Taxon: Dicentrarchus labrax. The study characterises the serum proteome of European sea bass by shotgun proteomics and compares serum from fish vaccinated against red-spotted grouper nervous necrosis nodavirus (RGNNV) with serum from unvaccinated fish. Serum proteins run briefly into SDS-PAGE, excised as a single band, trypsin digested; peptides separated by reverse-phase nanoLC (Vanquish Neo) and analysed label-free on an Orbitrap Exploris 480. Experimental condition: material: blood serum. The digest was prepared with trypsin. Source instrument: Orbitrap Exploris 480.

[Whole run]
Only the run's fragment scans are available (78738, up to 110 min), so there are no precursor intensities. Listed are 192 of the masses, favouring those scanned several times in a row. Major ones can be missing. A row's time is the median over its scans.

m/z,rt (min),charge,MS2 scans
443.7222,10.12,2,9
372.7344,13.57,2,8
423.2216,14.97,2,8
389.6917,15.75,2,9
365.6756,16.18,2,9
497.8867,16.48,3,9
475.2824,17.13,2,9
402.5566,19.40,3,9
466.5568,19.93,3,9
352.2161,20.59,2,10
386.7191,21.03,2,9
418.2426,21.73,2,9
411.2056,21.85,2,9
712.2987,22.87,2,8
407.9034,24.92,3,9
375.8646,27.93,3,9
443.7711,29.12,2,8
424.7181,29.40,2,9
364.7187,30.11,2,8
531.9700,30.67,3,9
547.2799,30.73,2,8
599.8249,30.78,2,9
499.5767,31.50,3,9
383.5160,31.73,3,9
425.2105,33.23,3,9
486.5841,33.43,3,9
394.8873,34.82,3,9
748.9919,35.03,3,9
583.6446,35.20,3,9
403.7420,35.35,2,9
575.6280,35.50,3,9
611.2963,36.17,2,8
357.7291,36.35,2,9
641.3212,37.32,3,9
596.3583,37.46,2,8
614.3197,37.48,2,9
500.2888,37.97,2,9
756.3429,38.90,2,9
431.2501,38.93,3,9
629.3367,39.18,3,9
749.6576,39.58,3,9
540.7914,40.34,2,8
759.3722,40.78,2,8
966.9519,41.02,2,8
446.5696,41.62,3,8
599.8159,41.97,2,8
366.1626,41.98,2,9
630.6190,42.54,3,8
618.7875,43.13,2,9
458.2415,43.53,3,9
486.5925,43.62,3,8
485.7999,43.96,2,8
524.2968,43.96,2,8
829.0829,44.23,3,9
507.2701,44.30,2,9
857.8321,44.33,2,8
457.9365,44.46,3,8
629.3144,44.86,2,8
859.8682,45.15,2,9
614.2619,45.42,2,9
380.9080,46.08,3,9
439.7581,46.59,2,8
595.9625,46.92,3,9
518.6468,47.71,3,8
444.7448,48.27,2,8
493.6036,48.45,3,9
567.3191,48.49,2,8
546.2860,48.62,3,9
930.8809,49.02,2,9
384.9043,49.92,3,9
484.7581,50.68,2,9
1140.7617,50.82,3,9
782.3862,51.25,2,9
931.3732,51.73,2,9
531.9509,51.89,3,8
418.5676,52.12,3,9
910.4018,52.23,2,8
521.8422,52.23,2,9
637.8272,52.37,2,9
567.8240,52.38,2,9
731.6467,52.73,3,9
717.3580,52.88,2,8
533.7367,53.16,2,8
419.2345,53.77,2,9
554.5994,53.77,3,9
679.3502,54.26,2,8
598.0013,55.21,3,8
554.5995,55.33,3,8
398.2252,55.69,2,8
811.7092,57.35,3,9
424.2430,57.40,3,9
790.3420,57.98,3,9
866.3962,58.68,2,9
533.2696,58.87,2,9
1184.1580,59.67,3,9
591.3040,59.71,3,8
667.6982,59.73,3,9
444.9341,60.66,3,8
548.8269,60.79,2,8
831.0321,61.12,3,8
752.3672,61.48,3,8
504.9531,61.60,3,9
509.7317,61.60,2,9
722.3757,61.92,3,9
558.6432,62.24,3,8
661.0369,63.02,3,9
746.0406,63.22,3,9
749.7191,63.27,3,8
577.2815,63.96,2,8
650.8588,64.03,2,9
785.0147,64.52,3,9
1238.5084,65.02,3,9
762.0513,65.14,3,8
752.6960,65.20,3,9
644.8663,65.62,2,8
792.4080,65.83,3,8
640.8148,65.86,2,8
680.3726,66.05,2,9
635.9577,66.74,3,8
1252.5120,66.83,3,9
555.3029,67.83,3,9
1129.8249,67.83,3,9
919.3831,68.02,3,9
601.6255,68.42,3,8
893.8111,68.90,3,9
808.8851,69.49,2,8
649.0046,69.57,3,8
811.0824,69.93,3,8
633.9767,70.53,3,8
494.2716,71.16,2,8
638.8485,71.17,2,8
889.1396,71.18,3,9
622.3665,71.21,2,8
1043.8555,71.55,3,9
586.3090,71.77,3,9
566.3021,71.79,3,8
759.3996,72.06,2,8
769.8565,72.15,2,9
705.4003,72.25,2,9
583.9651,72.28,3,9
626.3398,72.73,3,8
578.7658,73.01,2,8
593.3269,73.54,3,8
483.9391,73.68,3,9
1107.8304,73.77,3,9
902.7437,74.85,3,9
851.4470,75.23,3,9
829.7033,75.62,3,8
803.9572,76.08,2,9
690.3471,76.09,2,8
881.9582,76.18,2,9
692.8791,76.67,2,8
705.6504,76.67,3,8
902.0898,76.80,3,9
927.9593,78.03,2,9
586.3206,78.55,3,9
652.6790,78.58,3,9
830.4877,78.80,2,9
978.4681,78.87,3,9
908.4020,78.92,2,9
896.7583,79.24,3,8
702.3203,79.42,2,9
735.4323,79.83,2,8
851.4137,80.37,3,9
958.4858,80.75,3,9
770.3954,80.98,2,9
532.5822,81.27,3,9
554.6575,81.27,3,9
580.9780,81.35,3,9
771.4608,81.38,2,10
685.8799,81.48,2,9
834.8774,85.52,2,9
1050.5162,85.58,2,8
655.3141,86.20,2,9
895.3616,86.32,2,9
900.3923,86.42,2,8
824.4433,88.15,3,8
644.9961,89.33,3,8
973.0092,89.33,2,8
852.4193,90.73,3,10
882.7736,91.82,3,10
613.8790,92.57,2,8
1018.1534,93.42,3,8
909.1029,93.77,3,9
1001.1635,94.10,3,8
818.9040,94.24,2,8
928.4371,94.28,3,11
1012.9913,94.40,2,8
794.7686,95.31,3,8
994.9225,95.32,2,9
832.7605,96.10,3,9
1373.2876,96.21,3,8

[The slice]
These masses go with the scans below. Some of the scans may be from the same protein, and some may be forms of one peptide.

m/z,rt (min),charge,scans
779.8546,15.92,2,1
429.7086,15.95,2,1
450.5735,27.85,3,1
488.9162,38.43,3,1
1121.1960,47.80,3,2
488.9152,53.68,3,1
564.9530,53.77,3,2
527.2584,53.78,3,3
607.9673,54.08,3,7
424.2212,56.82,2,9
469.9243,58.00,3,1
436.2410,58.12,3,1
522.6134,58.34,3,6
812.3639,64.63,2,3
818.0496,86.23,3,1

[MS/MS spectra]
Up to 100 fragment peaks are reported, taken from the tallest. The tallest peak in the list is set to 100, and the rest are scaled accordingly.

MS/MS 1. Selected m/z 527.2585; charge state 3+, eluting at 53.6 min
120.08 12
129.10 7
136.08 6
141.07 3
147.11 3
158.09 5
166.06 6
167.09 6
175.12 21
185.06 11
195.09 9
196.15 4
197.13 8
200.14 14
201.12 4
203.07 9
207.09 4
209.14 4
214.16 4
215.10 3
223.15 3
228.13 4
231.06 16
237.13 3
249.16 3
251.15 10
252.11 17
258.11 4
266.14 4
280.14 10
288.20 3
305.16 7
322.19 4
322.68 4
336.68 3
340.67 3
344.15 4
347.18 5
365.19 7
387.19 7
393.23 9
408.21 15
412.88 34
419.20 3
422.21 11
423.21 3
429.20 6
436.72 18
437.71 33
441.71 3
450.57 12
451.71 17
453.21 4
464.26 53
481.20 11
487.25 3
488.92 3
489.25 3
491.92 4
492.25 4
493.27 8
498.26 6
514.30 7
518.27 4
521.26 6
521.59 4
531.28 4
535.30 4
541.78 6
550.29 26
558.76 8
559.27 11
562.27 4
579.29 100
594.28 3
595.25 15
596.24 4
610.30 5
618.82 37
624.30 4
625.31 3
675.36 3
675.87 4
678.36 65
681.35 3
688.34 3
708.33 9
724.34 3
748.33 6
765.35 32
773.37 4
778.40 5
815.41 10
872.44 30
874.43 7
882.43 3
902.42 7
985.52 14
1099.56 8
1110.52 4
Peptide: DDIHNIGHVDAAFR, high, 99%
Ions assigned: immonium F = 120.08, y1-NH3+ = 158.09, internal GH-CO = 167.09, y1+ = 175.12, internal GH = 195.09, internal NI-CO = 200.14, a2+ = 203.07, internal HV-CO = 209.14, internal VD = 215.10, internal IH-CO = 223.15, internal NI = 228.13, b2+ = 231.06, internal HV = 237.13, internal IH = 251.15, internal HN = 252.11, internal DAA = 258.11, y2-NH3+ = 305.16, y2+ = 322.19, b3+ = 344.15, internal IHN = 365.19, y3+ = 393.23, y7++ = 408.21, y11+++ = 412.88, internal HNIG = 422.21, y8++ = 436.72, y12+++ = 450.57, b8++ = 451.71, a4+ = 453.21, y4+ = 464.26, b4+ = 481.20, y13+++ = 488.92, y13+++ isotope = 489.25, y9++ = 493.27, precursor-NH3+++ = 521.59, y10-NH3++ = 541.78, y10++ = 550.29, b10++ = 558.76, y5-NH3+ = 562.27, y5+ = 579.29, b11++ = 594.28, b5+ = 595.25, y11-NH3++ = 610.30, y11++ = 618.82, y12++ = 675.36, y12++ isotope = 675.87, y6+ = 678.36, b6+ = 708.33, b7-NH3+ = 748.33, b7+ = 765.35, y7+ = 815.41, y8+ = 872.44, b8+ = 902.42, y9+ = 985.52, y10+ = 1099.56

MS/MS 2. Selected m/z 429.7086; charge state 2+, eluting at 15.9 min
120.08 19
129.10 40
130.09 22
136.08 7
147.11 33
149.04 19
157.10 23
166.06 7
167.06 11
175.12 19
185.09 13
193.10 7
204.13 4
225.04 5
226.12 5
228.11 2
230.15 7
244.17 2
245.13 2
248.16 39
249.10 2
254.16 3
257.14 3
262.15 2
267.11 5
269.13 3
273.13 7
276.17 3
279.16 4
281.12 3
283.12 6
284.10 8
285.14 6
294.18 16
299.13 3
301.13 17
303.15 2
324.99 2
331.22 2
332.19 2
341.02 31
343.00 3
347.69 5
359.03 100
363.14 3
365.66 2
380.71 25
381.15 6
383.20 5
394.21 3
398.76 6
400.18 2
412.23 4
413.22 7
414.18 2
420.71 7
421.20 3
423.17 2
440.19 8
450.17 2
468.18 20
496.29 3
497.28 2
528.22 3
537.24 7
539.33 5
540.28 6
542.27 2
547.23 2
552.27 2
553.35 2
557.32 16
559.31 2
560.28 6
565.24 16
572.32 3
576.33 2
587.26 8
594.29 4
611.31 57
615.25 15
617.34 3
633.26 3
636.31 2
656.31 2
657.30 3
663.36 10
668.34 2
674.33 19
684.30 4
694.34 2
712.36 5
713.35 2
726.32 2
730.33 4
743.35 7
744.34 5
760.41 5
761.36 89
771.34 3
Peptide: PSNEHFK, fairly high, 95%
Ions assigned: immonium F = 120.08, y1-H2O+ = 129.10, y1-NH3+ = 130.09, y1+ = 147.11, a2+ = 157.10, b2+ = 185.09, y2-H2O+ = 276.17, b3-H2O+ = 281.12, b5++ = 283.12, y2+ = 294.18, b3+ = 299.13, internal NEH-H2O = 363.14, internal NEH = 381.15, internal EHF = 414.18, precursor-NH3++ = 421.20, internal SNEH = 468.18, internal NEHF = 528.22, a5+ = 537.24, y4-H2O+ = 542.27, b5-H2O+ = 547.23, y4+ = 560.28, b5+ = 565.24, y5-H2O+ = 656.31, y5-NH3+ = 657.30, y5+ = 674.33, y6-H2O+ = 743.35, y6-NH3+ = 744.34, y6+ = 761.36

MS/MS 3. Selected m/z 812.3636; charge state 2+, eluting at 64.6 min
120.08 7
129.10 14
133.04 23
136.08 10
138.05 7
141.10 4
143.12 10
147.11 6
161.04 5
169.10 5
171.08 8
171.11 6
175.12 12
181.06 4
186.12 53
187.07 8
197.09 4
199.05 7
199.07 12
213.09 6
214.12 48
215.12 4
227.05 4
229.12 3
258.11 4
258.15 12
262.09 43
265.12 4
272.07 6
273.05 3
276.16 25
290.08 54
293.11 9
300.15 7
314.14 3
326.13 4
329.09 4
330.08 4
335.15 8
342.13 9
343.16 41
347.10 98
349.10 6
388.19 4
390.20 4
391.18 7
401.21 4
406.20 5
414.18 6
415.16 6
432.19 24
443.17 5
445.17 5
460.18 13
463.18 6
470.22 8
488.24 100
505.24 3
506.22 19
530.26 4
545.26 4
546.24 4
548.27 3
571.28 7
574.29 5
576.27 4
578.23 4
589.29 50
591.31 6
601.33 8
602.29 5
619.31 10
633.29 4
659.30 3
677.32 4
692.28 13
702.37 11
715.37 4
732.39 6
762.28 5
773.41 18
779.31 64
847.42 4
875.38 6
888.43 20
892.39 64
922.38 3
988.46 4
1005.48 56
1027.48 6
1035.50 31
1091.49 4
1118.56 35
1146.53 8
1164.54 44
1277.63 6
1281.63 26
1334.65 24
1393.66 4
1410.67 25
Peptide: C[Carbamidomethyl]EGIEFDAITPDEK, high, 99%
Ions assigned: immonium F = 120.08, y1-H2O+ = 129.10, a1+ = 133.04, internal GI-CO = 143.12, y1+ = 147.11, internal GI = 171.11, internal EG = 187.07, internal PD = 213.09, y2-H2O+ = 258.15, a2+ = 262.09, b2-H2O+ = 272.07, y2+ = 276.16, b2+ = 290.08, internal EGI = 300.15, internal TPD = 314.14, b3-H2O+ = 329.09, internal PDE = 342.13, b3+ = 347.10, internal IEF = 390.20, y3+ = 391.18, a4+ = 432.19, b4+ = 460.18, internal EFDA = 463.18, y4-H2O+ = 470.22, y4+ = 488.24, y5+ = 589.29, y6+ = 702.37, y7+ = 773.41, y8+ = 888.43, y9+ = 1035.50, y10-H2O+ = 1146.53, y10+ = 1164.54, y11+ = 1277.63, y12+ = 1334.65
Looks chimeric with: NVEYLLLSNNEC[Carbamidomethyl]R, 2+, precursor 812.39. Ions: y1+ = 175.12, b2+ = 214.12, y2+ = 335.15, b3+ = 343.16, b4+ = 506.22, y4+ = 578.23, b5+ = 619.31, y5+ = 692.28, b6+ = 732.39, y6+ = 779.31, y7+ = 892.39, y8+ = 1005.48, y9+ = 1118.56, y10+ = 1281.63, y11+ = 1410.67

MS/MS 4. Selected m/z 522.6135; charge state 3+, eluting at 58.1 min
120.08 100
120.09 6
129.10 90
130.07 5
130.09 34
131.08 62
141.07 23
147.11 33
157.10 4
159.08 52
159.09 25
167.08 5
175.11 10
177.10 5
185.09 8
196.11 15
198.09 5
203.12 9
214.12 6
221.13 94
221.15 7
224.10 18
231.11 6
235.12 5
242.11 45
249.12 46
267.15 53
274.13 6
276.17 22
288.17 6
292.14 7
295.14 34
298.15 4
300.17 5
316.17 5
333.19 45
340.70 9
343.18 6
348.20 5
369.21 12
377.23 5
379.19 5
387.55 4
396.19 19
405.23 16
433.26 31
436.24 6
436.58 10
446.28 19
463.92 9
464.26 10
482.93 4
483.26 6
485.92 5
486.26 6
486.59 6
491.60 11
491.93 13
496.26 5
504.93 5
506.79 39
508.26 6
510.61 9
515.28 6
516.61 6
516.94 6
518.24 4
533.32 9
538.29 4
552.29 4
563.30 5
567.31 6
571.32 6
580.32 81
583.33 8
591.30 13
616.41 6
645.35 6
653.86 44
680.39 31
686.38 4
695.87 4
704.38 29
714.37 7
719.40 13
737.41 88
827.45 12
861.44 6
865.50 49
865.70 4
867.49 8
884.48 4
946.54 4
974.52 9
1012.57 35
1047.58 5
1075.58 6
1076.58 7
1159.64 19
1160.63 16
Peptide: GTTFFFKGPHLWK, high, 99%
Ions assigned: immonium F = 120.08, y1-H2O+ = 129.10, y1-NH3+ = 130.09, a2+ = 131.08, b2-H2O+ = 141.07, y1+ = 147.11, b2+ = 159.08, immonium W = 159.09, internal TF-CO = 221.13, internal TF-H2O = 231.11, internal PH = 235.12, b3-H2O+ = 242.11, internal TF = 249.12, internal FF-CO = 267.15, internal FK = 276.17, internal GPH = 292.14, internal FF = 295.14, internal LW = 300.17, y2-NH3+ = 316.17, y2+ = 333.19, y5++ = 340.70, internal PHL = 348.20, y6++ = 369.21, internal TFF = 396.19, internal GPHL = 405.23, y7++ = 433.26, y10+++ = 436.24, y3+ = 446.28, y8++ = 506.79, precursor-H2O+++ = 516.61, precursor-NH3+++ = 516.94, y9++ = 580.32, y4+ = 583.33, y10-NH3++ = 645.35, y10++ = 653.86, y5+ = 680.39, y11-NH3++ = 695.87, y11++ = 704.38, y6+ = 737.41, y7+ = 865.50, y8+ = 1012.57, y9+ = 1159.64

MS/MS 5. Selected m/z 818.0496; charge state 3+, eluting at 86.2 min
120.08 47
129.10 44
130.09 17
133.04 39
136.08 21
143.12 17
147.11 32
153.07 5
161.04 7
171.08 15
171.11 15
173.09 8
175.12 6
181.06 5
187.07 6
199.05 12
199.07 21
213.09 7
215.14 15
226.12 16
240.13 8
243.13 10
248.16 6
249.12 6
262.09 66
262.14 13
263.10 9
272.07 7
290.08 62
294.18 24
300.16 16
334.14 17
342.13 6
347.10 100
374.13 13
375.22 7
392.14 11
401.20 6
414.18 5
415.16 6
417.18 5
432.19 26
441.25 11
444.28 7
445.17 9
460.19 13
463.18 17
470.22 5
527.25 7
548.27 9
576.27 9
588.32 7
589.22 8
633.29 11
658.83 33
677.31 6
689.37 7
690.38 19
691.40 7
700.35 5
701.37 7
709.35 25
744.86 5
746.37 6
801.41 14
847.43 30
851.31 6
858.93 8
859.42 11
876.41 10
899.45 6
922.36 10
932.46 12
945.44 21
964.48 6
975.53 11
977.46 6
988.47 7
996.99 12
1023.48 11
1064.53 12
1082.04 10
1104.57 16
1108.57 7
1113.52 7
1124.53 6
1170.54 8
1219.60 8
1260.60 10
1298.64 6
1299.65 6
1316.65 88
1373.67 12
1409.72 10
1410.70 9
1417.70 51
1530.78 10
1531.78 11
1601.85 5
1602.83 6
Against scan 3, this peptide measures about 828.41 Da heavier. The peaks in common include scan 3's b2+, b3+, b4+ and y1+. Shifted by that mass: that scan's y2+ to 1104.57 (y9+ here), y3+ to 1219.60 (y10+ here), y4+ to 1316.65 (y11+ here), y5+ to 1417.70 (y12+ here), y6+ to 1530.78 (y13+ here).
Peptide: C[Carbamidomethyl]EGIEFDAITPDEKGTTFFFK, high, 99%
Ions assigned: immonium F = 120.08, y1-H2O+ = 129.10, y1-NH3+ = 130.09, a1+ = 133.04, internal GI-CO = 143.12, y1+ = 147.11, internal GI = 171.11, internal EG = 187.07, internal PD = 213.09, internal IT = 215.14, internal IE = 243.13, internal TF = 249.12, a2+ = 262.09, b2-H2O+ = 272.07, b2+ = 290.08, y2+ = 294.18, internal EGI = 300.16, internal FDA = 334.14, internal PDE = 342.13, b3+ = 347.10, internal EFD-H2O = 374.13, internal EFD = 392.14, internal DAIT = 401.20, a4+ = 432.19, y3+ = 441.25, b4+ = 460.19, internal EFDA = 463.18, internal PDEK = 470.22, internal PDEKG = 527.25, y4+ = 588.32, y11++ = 658.83, y5+ = 689.37, y12-H2O++ = 700.35, y12++ = 709.35, y14++ = 801.41, y7+ = 847.43, y15++ = 858.93, b8+ = 922.36, y16++ = 932.46, y8+ = 975.53, y17-NH3++ = 988.47, y17++ = 996.99, y19++ = 1082.04, y9+ = 1104.57, y10+ = 1219.60, y11-H2O+ = 1298.64, y11-H2O+ isotope = 1299.65, y11+ = 1316.65, y12+ = 1417.70, y13+ = 1530.78, y13+ isotope = 1531.78

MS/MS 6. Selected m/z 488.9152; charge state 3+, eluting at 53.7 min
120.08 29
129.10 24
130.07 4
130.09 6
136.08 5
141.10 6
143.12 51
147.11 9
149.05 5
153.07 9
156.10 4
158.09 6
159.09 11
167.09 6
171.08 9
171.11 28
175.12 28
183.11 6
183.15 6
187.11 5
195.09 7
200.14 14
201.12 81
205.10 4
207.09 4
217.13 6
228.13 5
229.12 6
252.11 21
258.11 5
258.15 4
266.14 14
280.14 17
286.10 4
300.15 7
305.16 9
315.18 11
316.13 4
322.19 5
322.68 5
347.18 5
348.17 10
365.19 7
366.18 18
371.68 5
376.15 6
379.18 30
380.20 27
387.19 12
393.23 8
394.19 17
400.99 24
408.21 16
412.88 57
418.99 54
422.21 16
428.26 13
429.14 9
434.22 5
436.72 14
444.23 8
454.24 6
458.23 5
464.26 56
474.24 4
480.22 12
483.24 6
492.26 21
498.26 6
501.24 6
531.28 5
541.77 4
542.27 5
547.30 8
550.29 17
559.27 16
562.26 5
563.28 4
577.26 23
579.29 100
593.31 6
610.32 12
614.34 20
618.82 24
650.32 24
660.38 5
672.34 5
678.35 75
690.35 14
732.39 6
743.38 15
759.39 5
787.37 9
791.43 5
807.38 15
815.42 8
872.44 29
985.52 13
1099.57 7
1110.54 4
Against scan 1, this peptide measures about 115.03 Da lighter. Shared peaks include scan 1's y7++, y8+, y8++, y9+, y10+, y10++, y11++ and y11+++. Shifted by that mass: that scan's b3+ to 229.12 (b2+ here), b4+ to 366.18 (b3+ here), b5+ to 480.22 (b4+ here), b6+ to 593.31 (b5+ here), b7+ to 650.32 (b6+ here).
Peptide: DIHNIGHVDAAFR, high, 99%
Ions assigned: immonium F = 120.08, internal IG-CO = 143.12, y1-NH3+ = 158.09, internal GH-CO = 167.09, internal IG = 171.11, y1+ = 175.12, internal GH = 195.09, internal NI-CO = 200.14, a2+ = 201.12, internal NI = 228.13, b2+ = 229.12, internal HN = 252.11, internal DAA = 258.11, y2-NH3+ = 305.16, y2+ = 322.19, b3-H2O+ = 348.17, internal IHN = 365.19, b3+ = 366.18, y3+ = 393.23, b7++ = 394.19, y7++ = 408.21, y11+++ = 412.88, internal HNIG = 422.21, y8++ = 436.72, y4+ = 464.26, b4+ = 480.22, precursor-NH3+++ = 483.24, b9++ = 501.24, y10-NH3++ = 541.77, y10-NH3++ isotope = 542.27, y10++ = 550.29, y5-NH3+ = 562.26, y5+ = 579.29, b5+ = 593.31, y11++ = 618.82, b6+ = 650.32, y6+ = 678.35, y7+ = 815.42, y8+ = 872.44, y9+ = 985.52, y10+ = 1099.57

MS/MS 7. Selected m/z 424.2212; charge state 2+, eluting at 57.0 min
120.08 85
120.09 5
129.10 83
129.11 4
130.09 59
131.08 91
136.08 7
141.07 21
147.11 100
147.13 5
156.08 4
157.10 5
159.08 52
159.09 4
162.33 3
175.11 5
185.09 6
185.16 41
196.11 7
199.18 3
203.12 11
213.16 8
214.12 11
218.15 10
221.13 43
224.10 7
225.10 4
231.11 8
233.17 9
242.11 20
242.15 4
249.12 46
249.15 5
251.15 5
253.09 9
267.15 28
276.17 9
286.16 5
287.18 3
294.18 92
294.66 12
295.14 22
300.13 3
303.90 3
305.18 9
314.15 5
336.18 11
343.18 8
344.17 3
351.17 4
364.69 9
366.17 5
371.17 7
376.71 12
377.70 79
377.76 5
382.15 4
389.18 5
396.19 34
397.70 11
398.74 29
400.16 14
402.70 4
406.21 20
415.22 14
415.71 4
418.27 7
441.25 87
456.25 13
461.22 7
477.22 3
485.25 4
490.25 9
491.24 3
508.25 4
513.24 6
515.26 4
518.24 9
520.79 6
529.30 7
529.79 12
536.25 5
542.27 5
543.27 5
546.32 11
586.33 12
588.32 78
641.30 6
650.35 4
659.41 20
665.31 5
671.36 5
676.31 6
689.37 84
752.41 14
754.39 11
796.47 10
Relative to scan 4, the neutral mass is about 718.39 Da lighter. The peaks in common include that scan's b2+ and y1+. Moved by the same mass, divided by the ion's charge: that scan's y8+ to 294.18 (y2+ here), y9+ to 441.25 (y3+ here), y10++ to 294.66 (y4++ here).
Peptide: GTTFFFK, high, 98%
Ions assigned: immonium F = 120.08, y1-H2O+ = 129.10, y1-NH3+ = 130.09, a2+ = 131.08, b2-H2O+ = 141.07, y1+ = 147.11, b2+ = 159.08, internal TF-CO = 221.13, internal TF-H2O = 231.11, b3-H2O+ = 242.11, internal TF = 249.12, internal FF-CO = 267.15, y2-H2O+ = 276.17, y2+ = 294.18, y4++ = 294.66, internal FF = 295.14, y5-H2O++ = 336.18, b4-H2O+ = 389.18, internal TFF = 396.19, precursor-H2O++ = 415.22, precursor-NH3++ = 415.71, y3+ = 441.25, b5-H2O+ = 536.25, y4+ = 588.32, y5-H2O+ = 671.36, y5+ = 689.37
Looks chimeric with: VLFDHLQLSAK, 3+, precursor 424.24. Ions: b2+ = 213.16, y2+ = 218.15, y3+ = 305.18, y4+ = 418.27, y5+ = 546.32, y6+ = 659.41, y7+ = 796.47

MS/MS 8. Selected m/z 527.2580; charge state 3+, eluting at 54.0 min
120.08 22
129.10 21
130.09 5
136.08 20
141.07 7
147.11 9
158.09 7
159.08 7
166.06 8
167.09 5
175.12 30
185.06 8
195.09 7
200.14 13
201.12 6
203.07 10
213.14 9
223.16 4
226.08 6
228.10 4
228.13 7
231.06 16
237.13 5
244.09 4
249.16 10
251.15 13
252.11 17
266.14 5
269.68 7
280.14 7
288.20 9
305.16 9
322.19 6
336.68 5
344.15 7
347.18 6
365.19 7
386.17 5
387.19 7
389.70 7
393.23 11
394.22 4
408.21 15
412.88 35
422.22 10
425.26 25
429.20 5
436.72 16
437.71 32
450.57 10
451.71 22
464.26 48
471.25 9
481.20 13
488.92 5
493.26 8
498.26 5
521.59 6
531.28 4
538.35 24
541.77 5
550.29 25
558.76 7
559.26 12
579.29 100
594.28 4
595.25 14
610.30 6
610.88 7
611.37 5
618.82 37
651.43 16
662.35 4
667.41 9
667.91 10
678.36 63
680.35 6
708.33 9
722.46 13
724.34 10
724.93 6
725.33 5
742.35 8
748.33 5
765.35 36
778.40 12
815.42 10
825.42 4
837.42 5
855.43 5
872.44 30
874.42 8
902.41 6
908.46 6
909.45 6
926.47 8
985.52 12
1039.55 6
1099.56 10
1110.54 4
Same precursor as scan 1 and at about the same time. Recurring here: that scan's y9+, y9++, y10+, y10++, y11++, y11+++, y12+++ and y13+++.
Peptide: DDIHNIGHVDAAFR, high, 99%
Ions assigned: immonium F = 120.08, y1-NH3+ = 158.09, internal GH-CO = 167.09, y1+ = 175.12, internal GH = 195.09, internal NI-CO = 200.14, a2+ = 203.07, internal IH-CO = 223.16, internal NI = 228.13, b2+ = 231.06, internal HV = 237.13, internal IH = 251.15, internal HN = 252.11, y2-NH3+ = 305.16, y2+ = 322.19, b3+ = 344.15, internal IHN = 365.19, y3+ = 393.23, y7++ = 408.21, y11+++ = 412.88, internal HNIG = 422.22, y8++ = 436.72, y12+++ = 450.57, b8++ = 451.71, y4+ = 464.26, b4+ = 481.20, y13+++ = 488.92, y9++ = 493.26, precursor-NH3+++ = 521.59, y10-NH3++ = 541.77, y10++ = 550.29, b10++ = 558.76, y5+ = 579.29, b11++ = 594.28, b5+ = 595.25, y11-NH3++ = 610.30, y11++ = 618.82, y6+ = 678.36, b6+ = 708.33, b7-NH3+ = 748.33, b7+ = 765.35, y7+ = 815.42, y8+ = 872.44, a8+ = 874.42, b8+ = 902.41, y9+ = 985.52, y10+ = 1099.56

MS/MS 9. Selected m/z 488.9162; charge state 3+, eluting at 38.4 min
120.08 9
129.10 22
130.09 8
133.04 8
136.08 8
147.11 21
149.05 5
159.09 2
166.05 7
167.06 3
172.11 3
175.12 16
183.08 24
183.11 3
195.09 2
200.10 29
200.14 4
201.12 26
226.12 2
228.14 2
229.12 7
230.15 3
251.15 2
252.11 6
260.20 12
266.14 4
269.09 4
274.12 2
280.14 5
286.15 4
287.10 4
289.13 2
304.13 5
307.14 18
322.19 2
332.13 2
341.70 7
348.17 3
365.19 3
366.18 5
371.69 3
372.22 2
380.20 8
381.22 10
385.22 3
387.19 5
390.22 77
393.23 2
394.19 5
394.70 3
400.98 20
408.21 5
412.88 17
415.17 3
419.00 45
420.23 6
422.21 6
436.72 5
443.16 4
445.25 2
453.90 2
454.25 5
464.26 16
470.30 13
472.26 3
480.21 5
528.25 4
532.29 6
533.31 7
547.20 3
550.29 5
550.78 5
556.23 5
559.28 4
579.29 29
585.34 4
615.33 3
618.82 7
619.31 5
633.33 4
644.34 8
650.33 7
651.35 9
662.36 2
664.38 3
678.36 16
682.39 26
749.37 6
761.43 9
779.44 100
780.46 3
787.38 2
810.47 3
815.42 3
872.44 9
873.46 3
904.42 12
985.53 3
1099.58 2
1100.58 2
Same precursor as scan 6, but 15 min earlier. The peaks in common include scan 6's y7++, y8+, y8++, y9+, y10+, y10++, y11++ and y11+++.
Peptide: DIHNIGHVDAAFR, high, 99%
Ions assigned: immonium F = 120.08, y1+ = 175.12, a2+ = 201.12, b2+ = 229.12, y2+ = 322.19, b3-H2O+ = 348.17, internal IHN = 365.19, b3+ = 366.18, y3+ = 393.23, b7++ = 394.19, y7++ = 408.21, y11+++ = 412.88, internal HNIG = 422.21, y8++ = 436.72, y4+ = 464.26, b4+ = 480.21, b10-NH3++ = 528.25, y10++ = 550.29, y5+ = 579.29, y11++ = 618.82, b6+ = 650.33, y6+ = 678.36, b7+ = 787.38, y7+ = 815.42, y8+ = 872.44, y9+ = 985.53, y10+ = 1099.58, y10+ isotope = 1100.58

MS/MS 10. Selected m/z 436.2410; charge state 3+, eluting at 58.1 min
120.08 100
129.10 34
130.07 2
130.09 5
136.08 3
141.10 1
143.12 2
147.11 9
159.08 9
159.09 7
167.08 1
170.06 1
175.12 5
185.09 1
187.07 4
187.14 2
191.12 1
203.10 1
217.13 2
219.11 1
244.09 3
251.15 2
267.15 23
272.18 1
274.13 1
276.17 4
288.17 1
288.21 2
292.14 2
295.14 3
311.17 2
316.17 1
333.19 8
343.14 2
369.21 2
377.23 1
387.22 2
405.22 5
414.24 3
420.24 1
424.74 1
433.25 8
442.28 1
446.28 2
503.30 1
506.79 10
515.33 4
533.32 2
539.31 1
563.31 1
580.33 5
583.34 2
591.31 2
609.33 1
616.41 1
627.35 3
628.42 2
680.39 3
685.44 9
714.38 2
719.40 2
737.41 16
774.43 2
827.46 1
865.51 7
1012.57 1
Compared with scan 4, this peptide measures about 259.12 Da lighter. Shared peaks include scan 4's y5+, y6+, y6++, y7+, y7++, y8+, y8++ and y9++.
Peptide: FFFKGPHLWK, high, 99%
Ions assigned: immonium F = 120.08, y1-H2O+ = 129.10, y1-NH3+ = 130.09, y1+ = 147.11, immonium W = 159.09, internal HL = 251.15, a2+ = 267.15, internal FK = 276.17, internal GPH = 292.14, b2+ = 295.14, y2-NH3+ = 316.17, y2+ = 333.19, y6++ = 369.21, y9+++ = 387.22, internal GPHL = 405.22, internal KGPH = 420.24, y7-NH3++ = 424.74, y7++ = 433.25, y3+ = 446.28, y8++ = 506.79, y9++ = 580.33, y4+ = 583.34, y5+ = 680.39, y6+ = 737.41, y7+ = 865.51, y8+ = 1012.57

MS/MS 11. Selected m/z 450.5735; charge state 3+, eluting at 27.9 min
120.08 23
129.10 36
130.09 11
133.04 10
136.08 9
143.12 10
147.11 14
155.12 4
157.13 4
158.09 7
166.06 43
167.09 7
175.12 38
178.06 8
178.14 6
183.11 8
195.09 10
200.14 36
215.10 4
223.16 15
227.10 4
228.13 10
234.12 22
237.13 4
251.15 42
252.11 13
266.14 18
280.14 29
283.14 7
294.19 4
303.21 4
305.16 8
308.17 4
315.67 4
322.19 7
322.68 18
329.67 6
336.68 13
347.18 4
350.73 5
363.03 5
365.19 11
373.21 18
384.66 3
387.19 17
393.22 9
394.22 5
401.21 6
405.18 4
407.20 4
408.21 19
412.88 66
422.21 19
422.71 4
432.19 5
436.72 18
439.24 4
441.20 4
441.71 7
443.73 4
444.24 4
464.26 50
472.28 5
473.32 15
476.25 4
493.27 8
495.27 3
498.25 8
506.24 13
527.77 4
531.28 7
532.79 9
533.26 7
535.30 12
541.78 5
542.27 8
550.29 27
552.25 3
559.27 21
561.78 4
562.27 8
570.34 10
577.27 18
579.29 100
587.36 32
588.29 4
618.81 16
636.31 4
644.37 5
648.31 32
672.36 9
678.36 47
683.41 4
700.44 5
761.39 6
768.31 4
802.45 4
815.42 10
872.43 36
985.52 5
Compared with scan 6, the neutral mass is about 115.03 Da lighter. Recurring here: that scan's y7+, y7++, y8+, y8++, y9+, y10++, y11++ and y11+++. Shifted by that mass, divided by the ion's charge: scan 6's b3+ to 251.15 (b2+ here), b4+ to 365.19 (b3+ here), b7++ to 336.68 (b6++ here), b9++ to 443.73 (b8++ here).
Peptide: IHNIGHVDAAFR, high, 99%
Ions assigned: immonium F = 120.08, y1-NH3+ = 158.09, internal GH-CO = 167.09, y1+ = 175.12, internal GH = 195.09, internal NI-CO = 200.14, internal VD = 215.10, a2+ = 223.16, internal NI = 228.13, internal HV = 237.13, b2+ = 251.15, internal HN = 252.11, y2-NH3+ = 305.16, internal IGH = 308.17, y2+ = 322.19, b6++ = 336.68, b3-H2O+ = 347.18, b3+ = 365.19, y3+ = 393.22, y7++ = 408.21, y11+++ = 412.88, internal HNIG = 422.21, y8++ = 436.72, b8++ = 443.73, y4+ = 464.26, y9++ = 493.27, y10-NH3++ = 541.78, y10++ = 550.29, y5+ = 579.29, y11++ = 618.81, a6+ = 644.37, b6+ = 672.36, y6+ = 678.36, y7+ = 815.42, y8+ = 872.43, y9+ = 985.52

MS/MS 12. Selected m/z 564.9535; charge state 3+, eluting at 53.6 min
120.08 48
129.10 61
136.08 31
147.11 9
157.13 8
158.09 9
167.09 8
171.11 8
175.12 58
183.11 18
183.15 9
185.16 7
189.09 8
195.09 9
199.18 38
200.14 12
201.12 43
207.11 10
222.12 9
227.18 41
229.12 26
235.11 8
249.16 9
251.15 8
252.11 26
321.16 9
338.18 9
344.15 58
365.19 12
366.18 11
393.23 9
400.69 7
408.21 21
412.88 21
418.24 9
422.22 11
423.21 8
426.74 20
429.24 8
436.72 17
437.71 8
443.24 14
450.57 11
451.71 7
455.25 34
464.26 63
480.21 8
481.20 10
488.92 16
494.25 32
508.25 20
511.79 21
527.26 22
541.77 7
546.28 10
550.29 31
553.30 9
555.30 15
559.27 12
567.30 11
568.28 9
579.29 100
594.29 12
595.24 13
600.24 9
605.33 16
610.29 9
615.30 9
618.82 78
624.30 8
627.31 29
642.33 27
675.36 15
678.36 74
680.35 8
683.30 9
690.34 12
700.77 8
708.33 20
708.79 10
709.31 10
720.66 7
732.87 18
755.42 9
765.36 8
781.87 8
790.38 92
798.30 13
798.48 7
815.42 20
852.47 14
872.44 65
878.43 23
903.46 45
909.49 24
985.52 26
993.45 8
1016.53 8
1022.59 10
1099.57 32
Relative to scan 1, the neutral mass is about 113.08 Da heavier. The peaks in common include that scan's y8++, y9+, y10+, y10++, y11++, y12++, y12+++ and y13+++. Moved by the same mass, divided by the ion's charge: scan 1's b2+ to 344.15 (b3+ here), b4+ to 594.29 (b5+ here), b5+ to 708.33 (b6+ here), b7+ to 878.43 (b8+ here), b8++ to 508.25 (b9++ here).
Peptide: LDDIHNIGHVDAAFR, high, 99%
Ions assigned: immonium F = 120.08, y1-NH3+ = 158.09, internal GH-CO = 167.09, internal IG = 171.11, y1+ = 175.12, internal GH = 195.09, a2+ = 201.12, b2+ = 229.12, internal IH = 251.15, internal HN = 252.11, b3+ = 344.15, internal DIH = 366.18, y7++ = 408.21, internal HNIG = 422.22, y8++ = 436.72, y12+++ = 450.57, y4+ = 464.26, internal DDIH = 481.20, y13+++ = 488.92, b9++ = 508.25, y14+++ = 527.26, y10-NH3++ = 541.77, y10++ = 550.29, precursor-NH3+++ = 559.27, y5+ = 579.29, b5+ = 594.29, b11++ = 615.30, y11++ = 618.82, y12++ = 675.36, y6+ = 678.36, b6+ = 708.33, y13++ = 732.87, y14-NH3++ = 781.87, y14++ = 790.38, y7+ = 815.42, y8+ = 872.44, b8+ = 878.43, y9+ = 985.52, y10+ = 1099.57

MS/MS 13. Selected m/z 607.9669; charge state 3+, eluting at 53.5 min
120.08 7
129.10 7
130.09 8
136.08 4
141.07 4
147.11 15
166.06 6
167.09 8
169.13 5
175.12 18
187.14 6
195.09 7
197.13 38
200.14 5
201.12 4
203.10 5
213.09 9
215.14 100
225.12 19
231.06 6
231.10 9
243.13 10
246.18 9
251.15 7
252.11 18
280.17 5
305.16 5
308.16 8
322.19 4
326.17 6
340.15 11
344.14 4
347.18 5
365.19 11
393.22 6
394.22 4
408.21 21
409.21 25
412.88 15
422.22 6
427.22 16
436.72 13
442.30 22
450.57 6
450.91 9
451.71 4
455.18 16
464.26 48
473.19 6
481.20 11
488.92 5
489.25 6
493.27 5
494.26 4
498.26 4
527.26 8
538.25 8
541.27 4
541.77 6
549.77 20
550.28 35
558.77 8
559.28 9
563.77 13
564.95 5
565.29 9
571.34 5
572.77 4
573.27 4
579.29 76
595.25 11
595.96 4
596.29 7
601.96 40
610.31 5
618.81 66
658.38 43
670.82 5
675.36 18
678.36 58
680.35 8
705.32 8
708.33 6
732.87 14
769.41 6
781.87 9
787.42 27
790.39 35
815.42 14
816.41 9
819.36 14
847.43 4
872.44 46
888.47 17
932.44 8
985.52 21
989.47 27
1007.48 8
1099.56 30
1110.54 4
Against scan 12, this peptide measures about 129.04 Da heavier. The peaks in common include scan 12's y10+, y10++, y11++, y12++, y13++, y13+++, y14++ and y14+++. Moved by the same mass, divided by the ion's charge: scan 12's b3+ to 473.19 (b4+ here), b8+ to 1007.48 (b9+ here), b9++ to 572.77 (b10++ here).
Peptide: ELDDIHNIGHVDAAFR, high, 99%
Ions assigned: immonium F = 120.08, internal GH-CO = 167.09, y1+ = 175.12, internal GH = 195.09, a2+ = 215.14, b2-H2O+ = 225.12, internal DD = 231.06, b2+ = 243.13, internal IH = 251.15, internal HN = 252.11, y2-NH3+ = 305.16, y2+ = 322.19, b3-H2O+ = 340.15, internal LDD = 344.14, internal IHN = 365.19, y3+ = 393.22, y7++ = 408.21, internal HNIG = 422.22, y8++ = 436.72, b4-H2O+ = 455.18, y4+ = 464.26, b4+ = 473.19, internal DDIH = 481.20, y13+++ = 488.92, y13+++ isotope = 489.25, y9++ = 493.27, y14+++ = 527.26, y10-NH3++ = 541.77, y10++ = 550.28, b10-H2O++ = 563.77, y15+++ = 564.95, y15+++ isotope = 565.29, b10++ = 572.77, b10++ isotope = 573.27, y5+ = 579.29, precursor-H2O+++ = 601.96, y11-NH3++ = 610.31, y11++ = 618.81, b12-H2O++ = 670.82, y12++ = 675.36, y6+ = 678.36, b6-H2O+ = 705.32, y13++ = 732.87, y14-NH3++ = 781.87, y14++ = 790.39, y7+ = 815.42, b7-H2O+ = 819.36, y8+ = 872.44, b8-H2O+ = 932.44, y9+ = 985.52, b9-H2O+ = 989.47, b9+ = 1007.48, y10+ = 1099.56

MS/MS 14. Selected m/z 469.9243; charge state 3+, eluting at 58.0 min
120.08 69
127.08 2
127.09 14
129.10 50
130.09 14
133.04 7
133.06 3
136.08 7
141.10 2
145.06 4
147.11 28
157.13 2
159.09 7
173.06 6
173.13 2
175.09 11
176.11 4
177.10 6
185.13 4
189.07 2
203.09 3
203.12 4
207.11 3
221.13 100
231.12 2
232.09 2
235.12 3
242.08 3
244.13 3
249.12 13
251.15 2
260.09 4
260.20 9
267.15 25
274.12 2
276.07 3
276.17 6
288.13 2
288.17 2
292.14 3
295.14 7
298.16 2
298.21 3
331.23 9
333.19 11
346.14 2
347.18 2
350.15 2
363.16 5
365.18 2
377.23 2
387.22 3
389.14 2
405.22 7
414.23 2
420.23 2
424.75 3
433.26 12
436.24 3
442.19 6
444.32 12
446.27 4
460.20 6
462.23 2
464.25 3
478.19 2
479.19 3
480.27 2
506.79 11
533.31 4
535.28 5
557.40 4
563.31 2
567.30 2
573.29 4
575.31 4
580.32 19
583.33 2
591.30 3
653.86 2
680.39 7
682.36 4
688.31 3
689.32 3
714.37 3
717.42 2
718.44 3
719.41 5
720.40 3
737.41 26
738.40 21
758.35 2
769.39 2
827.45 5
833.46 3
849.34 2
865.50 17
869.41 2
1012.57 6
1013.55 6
Against scan 10, this peptide measures about 101.05 Da heavier. The peaks in common include that scan's y5+, y6+, y7+, y7++, y8+, y8++, y9++ and y9+++.
Peptide: TFFFKGPHLWK, high, 99%
Ions assigned: immonium F = 120.08, y1-H2O+ = 129.10, y1-NH3+ = 130.09, y1+ = 147.11, immonium W = 159.09, a2+ = 221.13, b2-H2O+ = 231.12, internal PH = 235.12, b2+ = 249.12, internal HL = 251.15, internal FF-CO = 267.15, internal FK = 276.17, internal GPH = 292.14, internal FF = 295.14, y2+ = 333.19, y9+++ = 387.22, internal GPHL = 405.22, internal KGPH = 420.23, y7-NH3++ = 424.75, y7++ = 433.26, y10+++ = 436.24, precursor-NH3+++ = 464.25, y8++ = 506.79, y9++ = 580.32, y4+ = 583.33, y10++ = 653.86, y5+ = 680.39, y6+ = 737.41, y7+ = 865.50, y8+ = 1012.57

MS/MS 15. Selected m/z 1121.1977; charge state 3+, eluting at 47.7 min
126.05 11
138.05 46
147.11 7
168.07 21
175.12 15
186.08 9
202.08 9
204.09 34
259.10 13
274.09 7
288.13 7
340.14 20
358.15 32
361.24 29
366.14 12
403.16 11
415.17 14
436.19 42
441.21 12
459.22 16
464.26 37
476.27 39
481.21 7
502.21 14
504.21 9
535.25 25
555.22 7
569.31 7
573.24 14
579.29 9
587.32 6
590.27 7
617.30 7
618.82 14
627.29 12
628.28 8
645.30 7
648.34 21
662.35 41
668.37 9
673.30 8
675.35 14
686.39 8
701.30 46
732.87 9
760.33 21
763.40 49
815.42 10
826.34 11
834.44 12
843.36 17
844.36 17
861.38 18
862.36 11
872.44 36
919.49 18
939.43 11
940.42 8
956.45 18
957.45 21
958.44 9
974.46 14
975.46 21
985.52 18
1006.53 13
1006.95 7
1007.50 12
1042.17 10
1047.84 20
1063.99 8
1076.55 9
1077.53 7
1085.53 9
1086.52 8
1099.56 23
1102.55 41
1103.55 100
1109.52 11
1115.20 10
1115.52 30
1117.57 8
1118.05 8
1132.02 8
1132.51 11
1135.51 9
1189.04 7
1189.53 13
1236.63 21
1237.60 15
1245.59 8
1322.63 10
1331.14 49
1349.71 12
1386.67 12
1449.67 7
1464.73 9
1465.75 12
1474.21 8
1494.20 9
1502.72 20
Compared with scan 13, the neutral mass is about 1539.69 Da heavier. Recurring here: that scan's y5+, y7+, y8+, y9+, y10+, y11++, y12++ and y13++.
Peptide: GYHGSAQPSNEHFKELDDIHNIGHVDAAFR, high, 99%
Ions assigned: y1+ = 175.12, b3-H2O+ = 340.14, b3+ = 358.15, b4+ = 415.17, y4+ = 464.26, b5+ = 502.21, b6+ = 573.24, y5+ = 579.29, y11++ = 618.82, y12++ = 675.35, b7+ = 701.30, y13++ = 732.87, y7+ = 815.42, y8+ = 872.44, b17-H2O++ = 940.42, y9+ = 985.52, b18++ = 1006.95, y28+++ = 1047.84, y10+ = 1099.56, precursor-H2O+++ = 1115.20, precursor-NH3+++ = 1115.52, y19++ = 1117.57, b20++ = 1132.02, b21++ = 1189.04, b21++ isotope = 1189.53, y11+ = 1236.63, b22++ = 1245.59, y23-NH3++ = 1322.63, y23++ = 1331.14, y12+ = 1349.71, y24-NH3++ = 1386.67, b26++ = 1449.67, y13+ = 1464.73, y13+ isotope = 1465.75, y26++ = 1474.21, y27-NH3++ = 1494.20, y27++ = 1502.72

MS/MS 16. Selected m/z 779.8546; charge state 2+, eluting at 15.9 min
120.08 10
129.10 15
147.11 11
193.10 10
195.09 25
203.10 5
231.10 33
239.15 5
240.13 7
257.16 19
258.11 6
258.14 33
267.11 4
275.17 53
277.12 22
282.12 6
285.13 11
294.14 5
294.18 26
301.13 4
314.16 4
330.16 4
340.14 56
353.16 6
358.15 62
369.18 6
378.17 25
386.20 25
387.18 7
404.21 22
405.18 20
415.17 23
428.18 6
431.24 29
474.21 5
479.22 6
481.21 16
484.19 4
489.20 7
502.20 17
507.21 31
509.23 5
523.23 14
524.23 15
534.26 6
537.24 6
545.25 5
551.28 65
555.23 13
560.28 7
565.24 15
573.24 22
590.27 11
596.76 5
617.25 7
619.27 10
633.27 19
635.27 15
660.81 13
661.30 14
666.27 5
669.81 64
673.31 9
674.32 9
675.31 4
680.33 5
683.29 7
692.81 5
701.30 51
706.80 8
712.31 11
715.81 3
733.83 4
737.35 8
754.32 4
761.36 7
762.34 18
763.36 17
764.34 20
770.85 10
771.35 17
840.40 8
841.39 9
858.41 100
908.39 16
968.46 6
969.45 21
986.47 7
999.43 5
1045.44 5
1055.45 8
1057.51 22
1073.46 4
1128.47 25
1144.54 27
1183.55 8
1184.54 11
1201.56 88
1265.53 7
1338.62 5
Relative to scan 2, this peptide measures about 700.29 Da heavier. The peaks in common include scan 2's y1+, y2+, y4+, y5+ and y6+. Moved by the same mass, divided by the ion's charge: that scan's b3+ to 999.43 (b10+ here), b5+ to 1265.53 (b12+ here), b5++ to 633.27 (b12++ here).
Peptide: GYHGSAQPSNEHFK, high, 99%
Ions assigned: immonium F = 120.08, y1-H2O+ = 129.10, y1+ = 147.11, a2+ = 193.10, internal HG = 195.09, internal EH = 267.11, internal HGS = 282.12, internal HF = 285.13, y2+ = 294.18, internal YH = 301.13, a3+ = 330.16, b3-H2O+ = 340.14, internal HGSA = 353.16, b3+ = 358.15, a4+ = 387.18, b4+ = 415.17, internal PSNE = 428.18, y3+ = 431.24, a5+ = 474.21, b5-H2O+ = 484.19, b5+ = 502.20, a6+ = 545.25, b6-H2O+ = 555.23, y4+ = 560.28, internal PSNEH = 565.24, b6+ = 573.24, b12++ = 633.27, y12-H2O++ = 660.81, y12-NH3++ = 661.30, y12++ = 669.81, a7+ = 673.31, y5+ = 674.32, b7-H2O+ = 683.29, b7+ = 701.30, b13++ = 706.80, internal PSNEHF = 712.31, y6+ = 761.36, precursor-H2O++ = 770.85, precursor-NH3++ = 771.35, y7-H2O+ = 840.40, y7-NH3+ = 841.39, y7+ = 858.41, y8-H2O+ = 968.46, y8-NH3+ = 969.45, y8+ = 986.47, b10+ = 999.43, y9+ = 1057.51, b11+ = 1128.47, y10+ = 1144.54, y11-H2O+ = 1183.55, y11-NH3+ = 1184.54, y11+ = 1201.56, b12+ = 1265.53, y12+ = 1338.62

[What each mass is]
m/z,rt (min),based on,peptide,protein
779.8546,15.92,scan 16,GYHGSAQPSNEHFK,hpxb
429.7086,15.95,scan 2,PSNEHFK,hpxb
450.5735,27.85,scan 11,IHNIGHVDAAFR,hpxb
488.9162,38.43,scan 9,DIHNIGHVDAAFR,hpxb
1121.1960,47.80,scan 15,GYHGSAQPSNEHFKELDDIHNIGHVDAAFR,hpxb
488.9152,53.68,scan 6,DIHNIGHVDAAFR,hpxb
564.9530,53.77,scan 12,LDDIHNIGHVDAAFR,hpxb
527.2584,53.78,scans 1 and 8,DDIHNIGHVDAAFR,hpxb
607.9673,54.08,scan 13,ELDDIHNIGHVDAAFR,hpxb
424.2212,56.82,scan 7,GTTFFFK,hpxb
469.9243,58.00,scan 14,TFFFKGPHLWK,hpxb
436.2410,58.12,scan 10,FFFKGPHLWK,hpxb
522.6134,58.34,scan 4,GTTFFFKGPHLWK,hpxb
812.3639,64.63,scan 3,C[Carbamidomethyl]EGIEFDAITPDEK,hpxb
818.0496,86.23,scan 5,C[Carbamidomethyl]EGIEFDAITPDEKGTTFFFK,hpxb

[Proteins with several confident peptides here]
- Scans 1, 2, 3, 4, 5, 6, 7, 8, 9, 10, 11, 12, 13, 14, 15 and 16: 14 peptides of Hemopexin (hpxb, A0A8C4HWD1). These scans cover residues 55-111 of its 449 residues.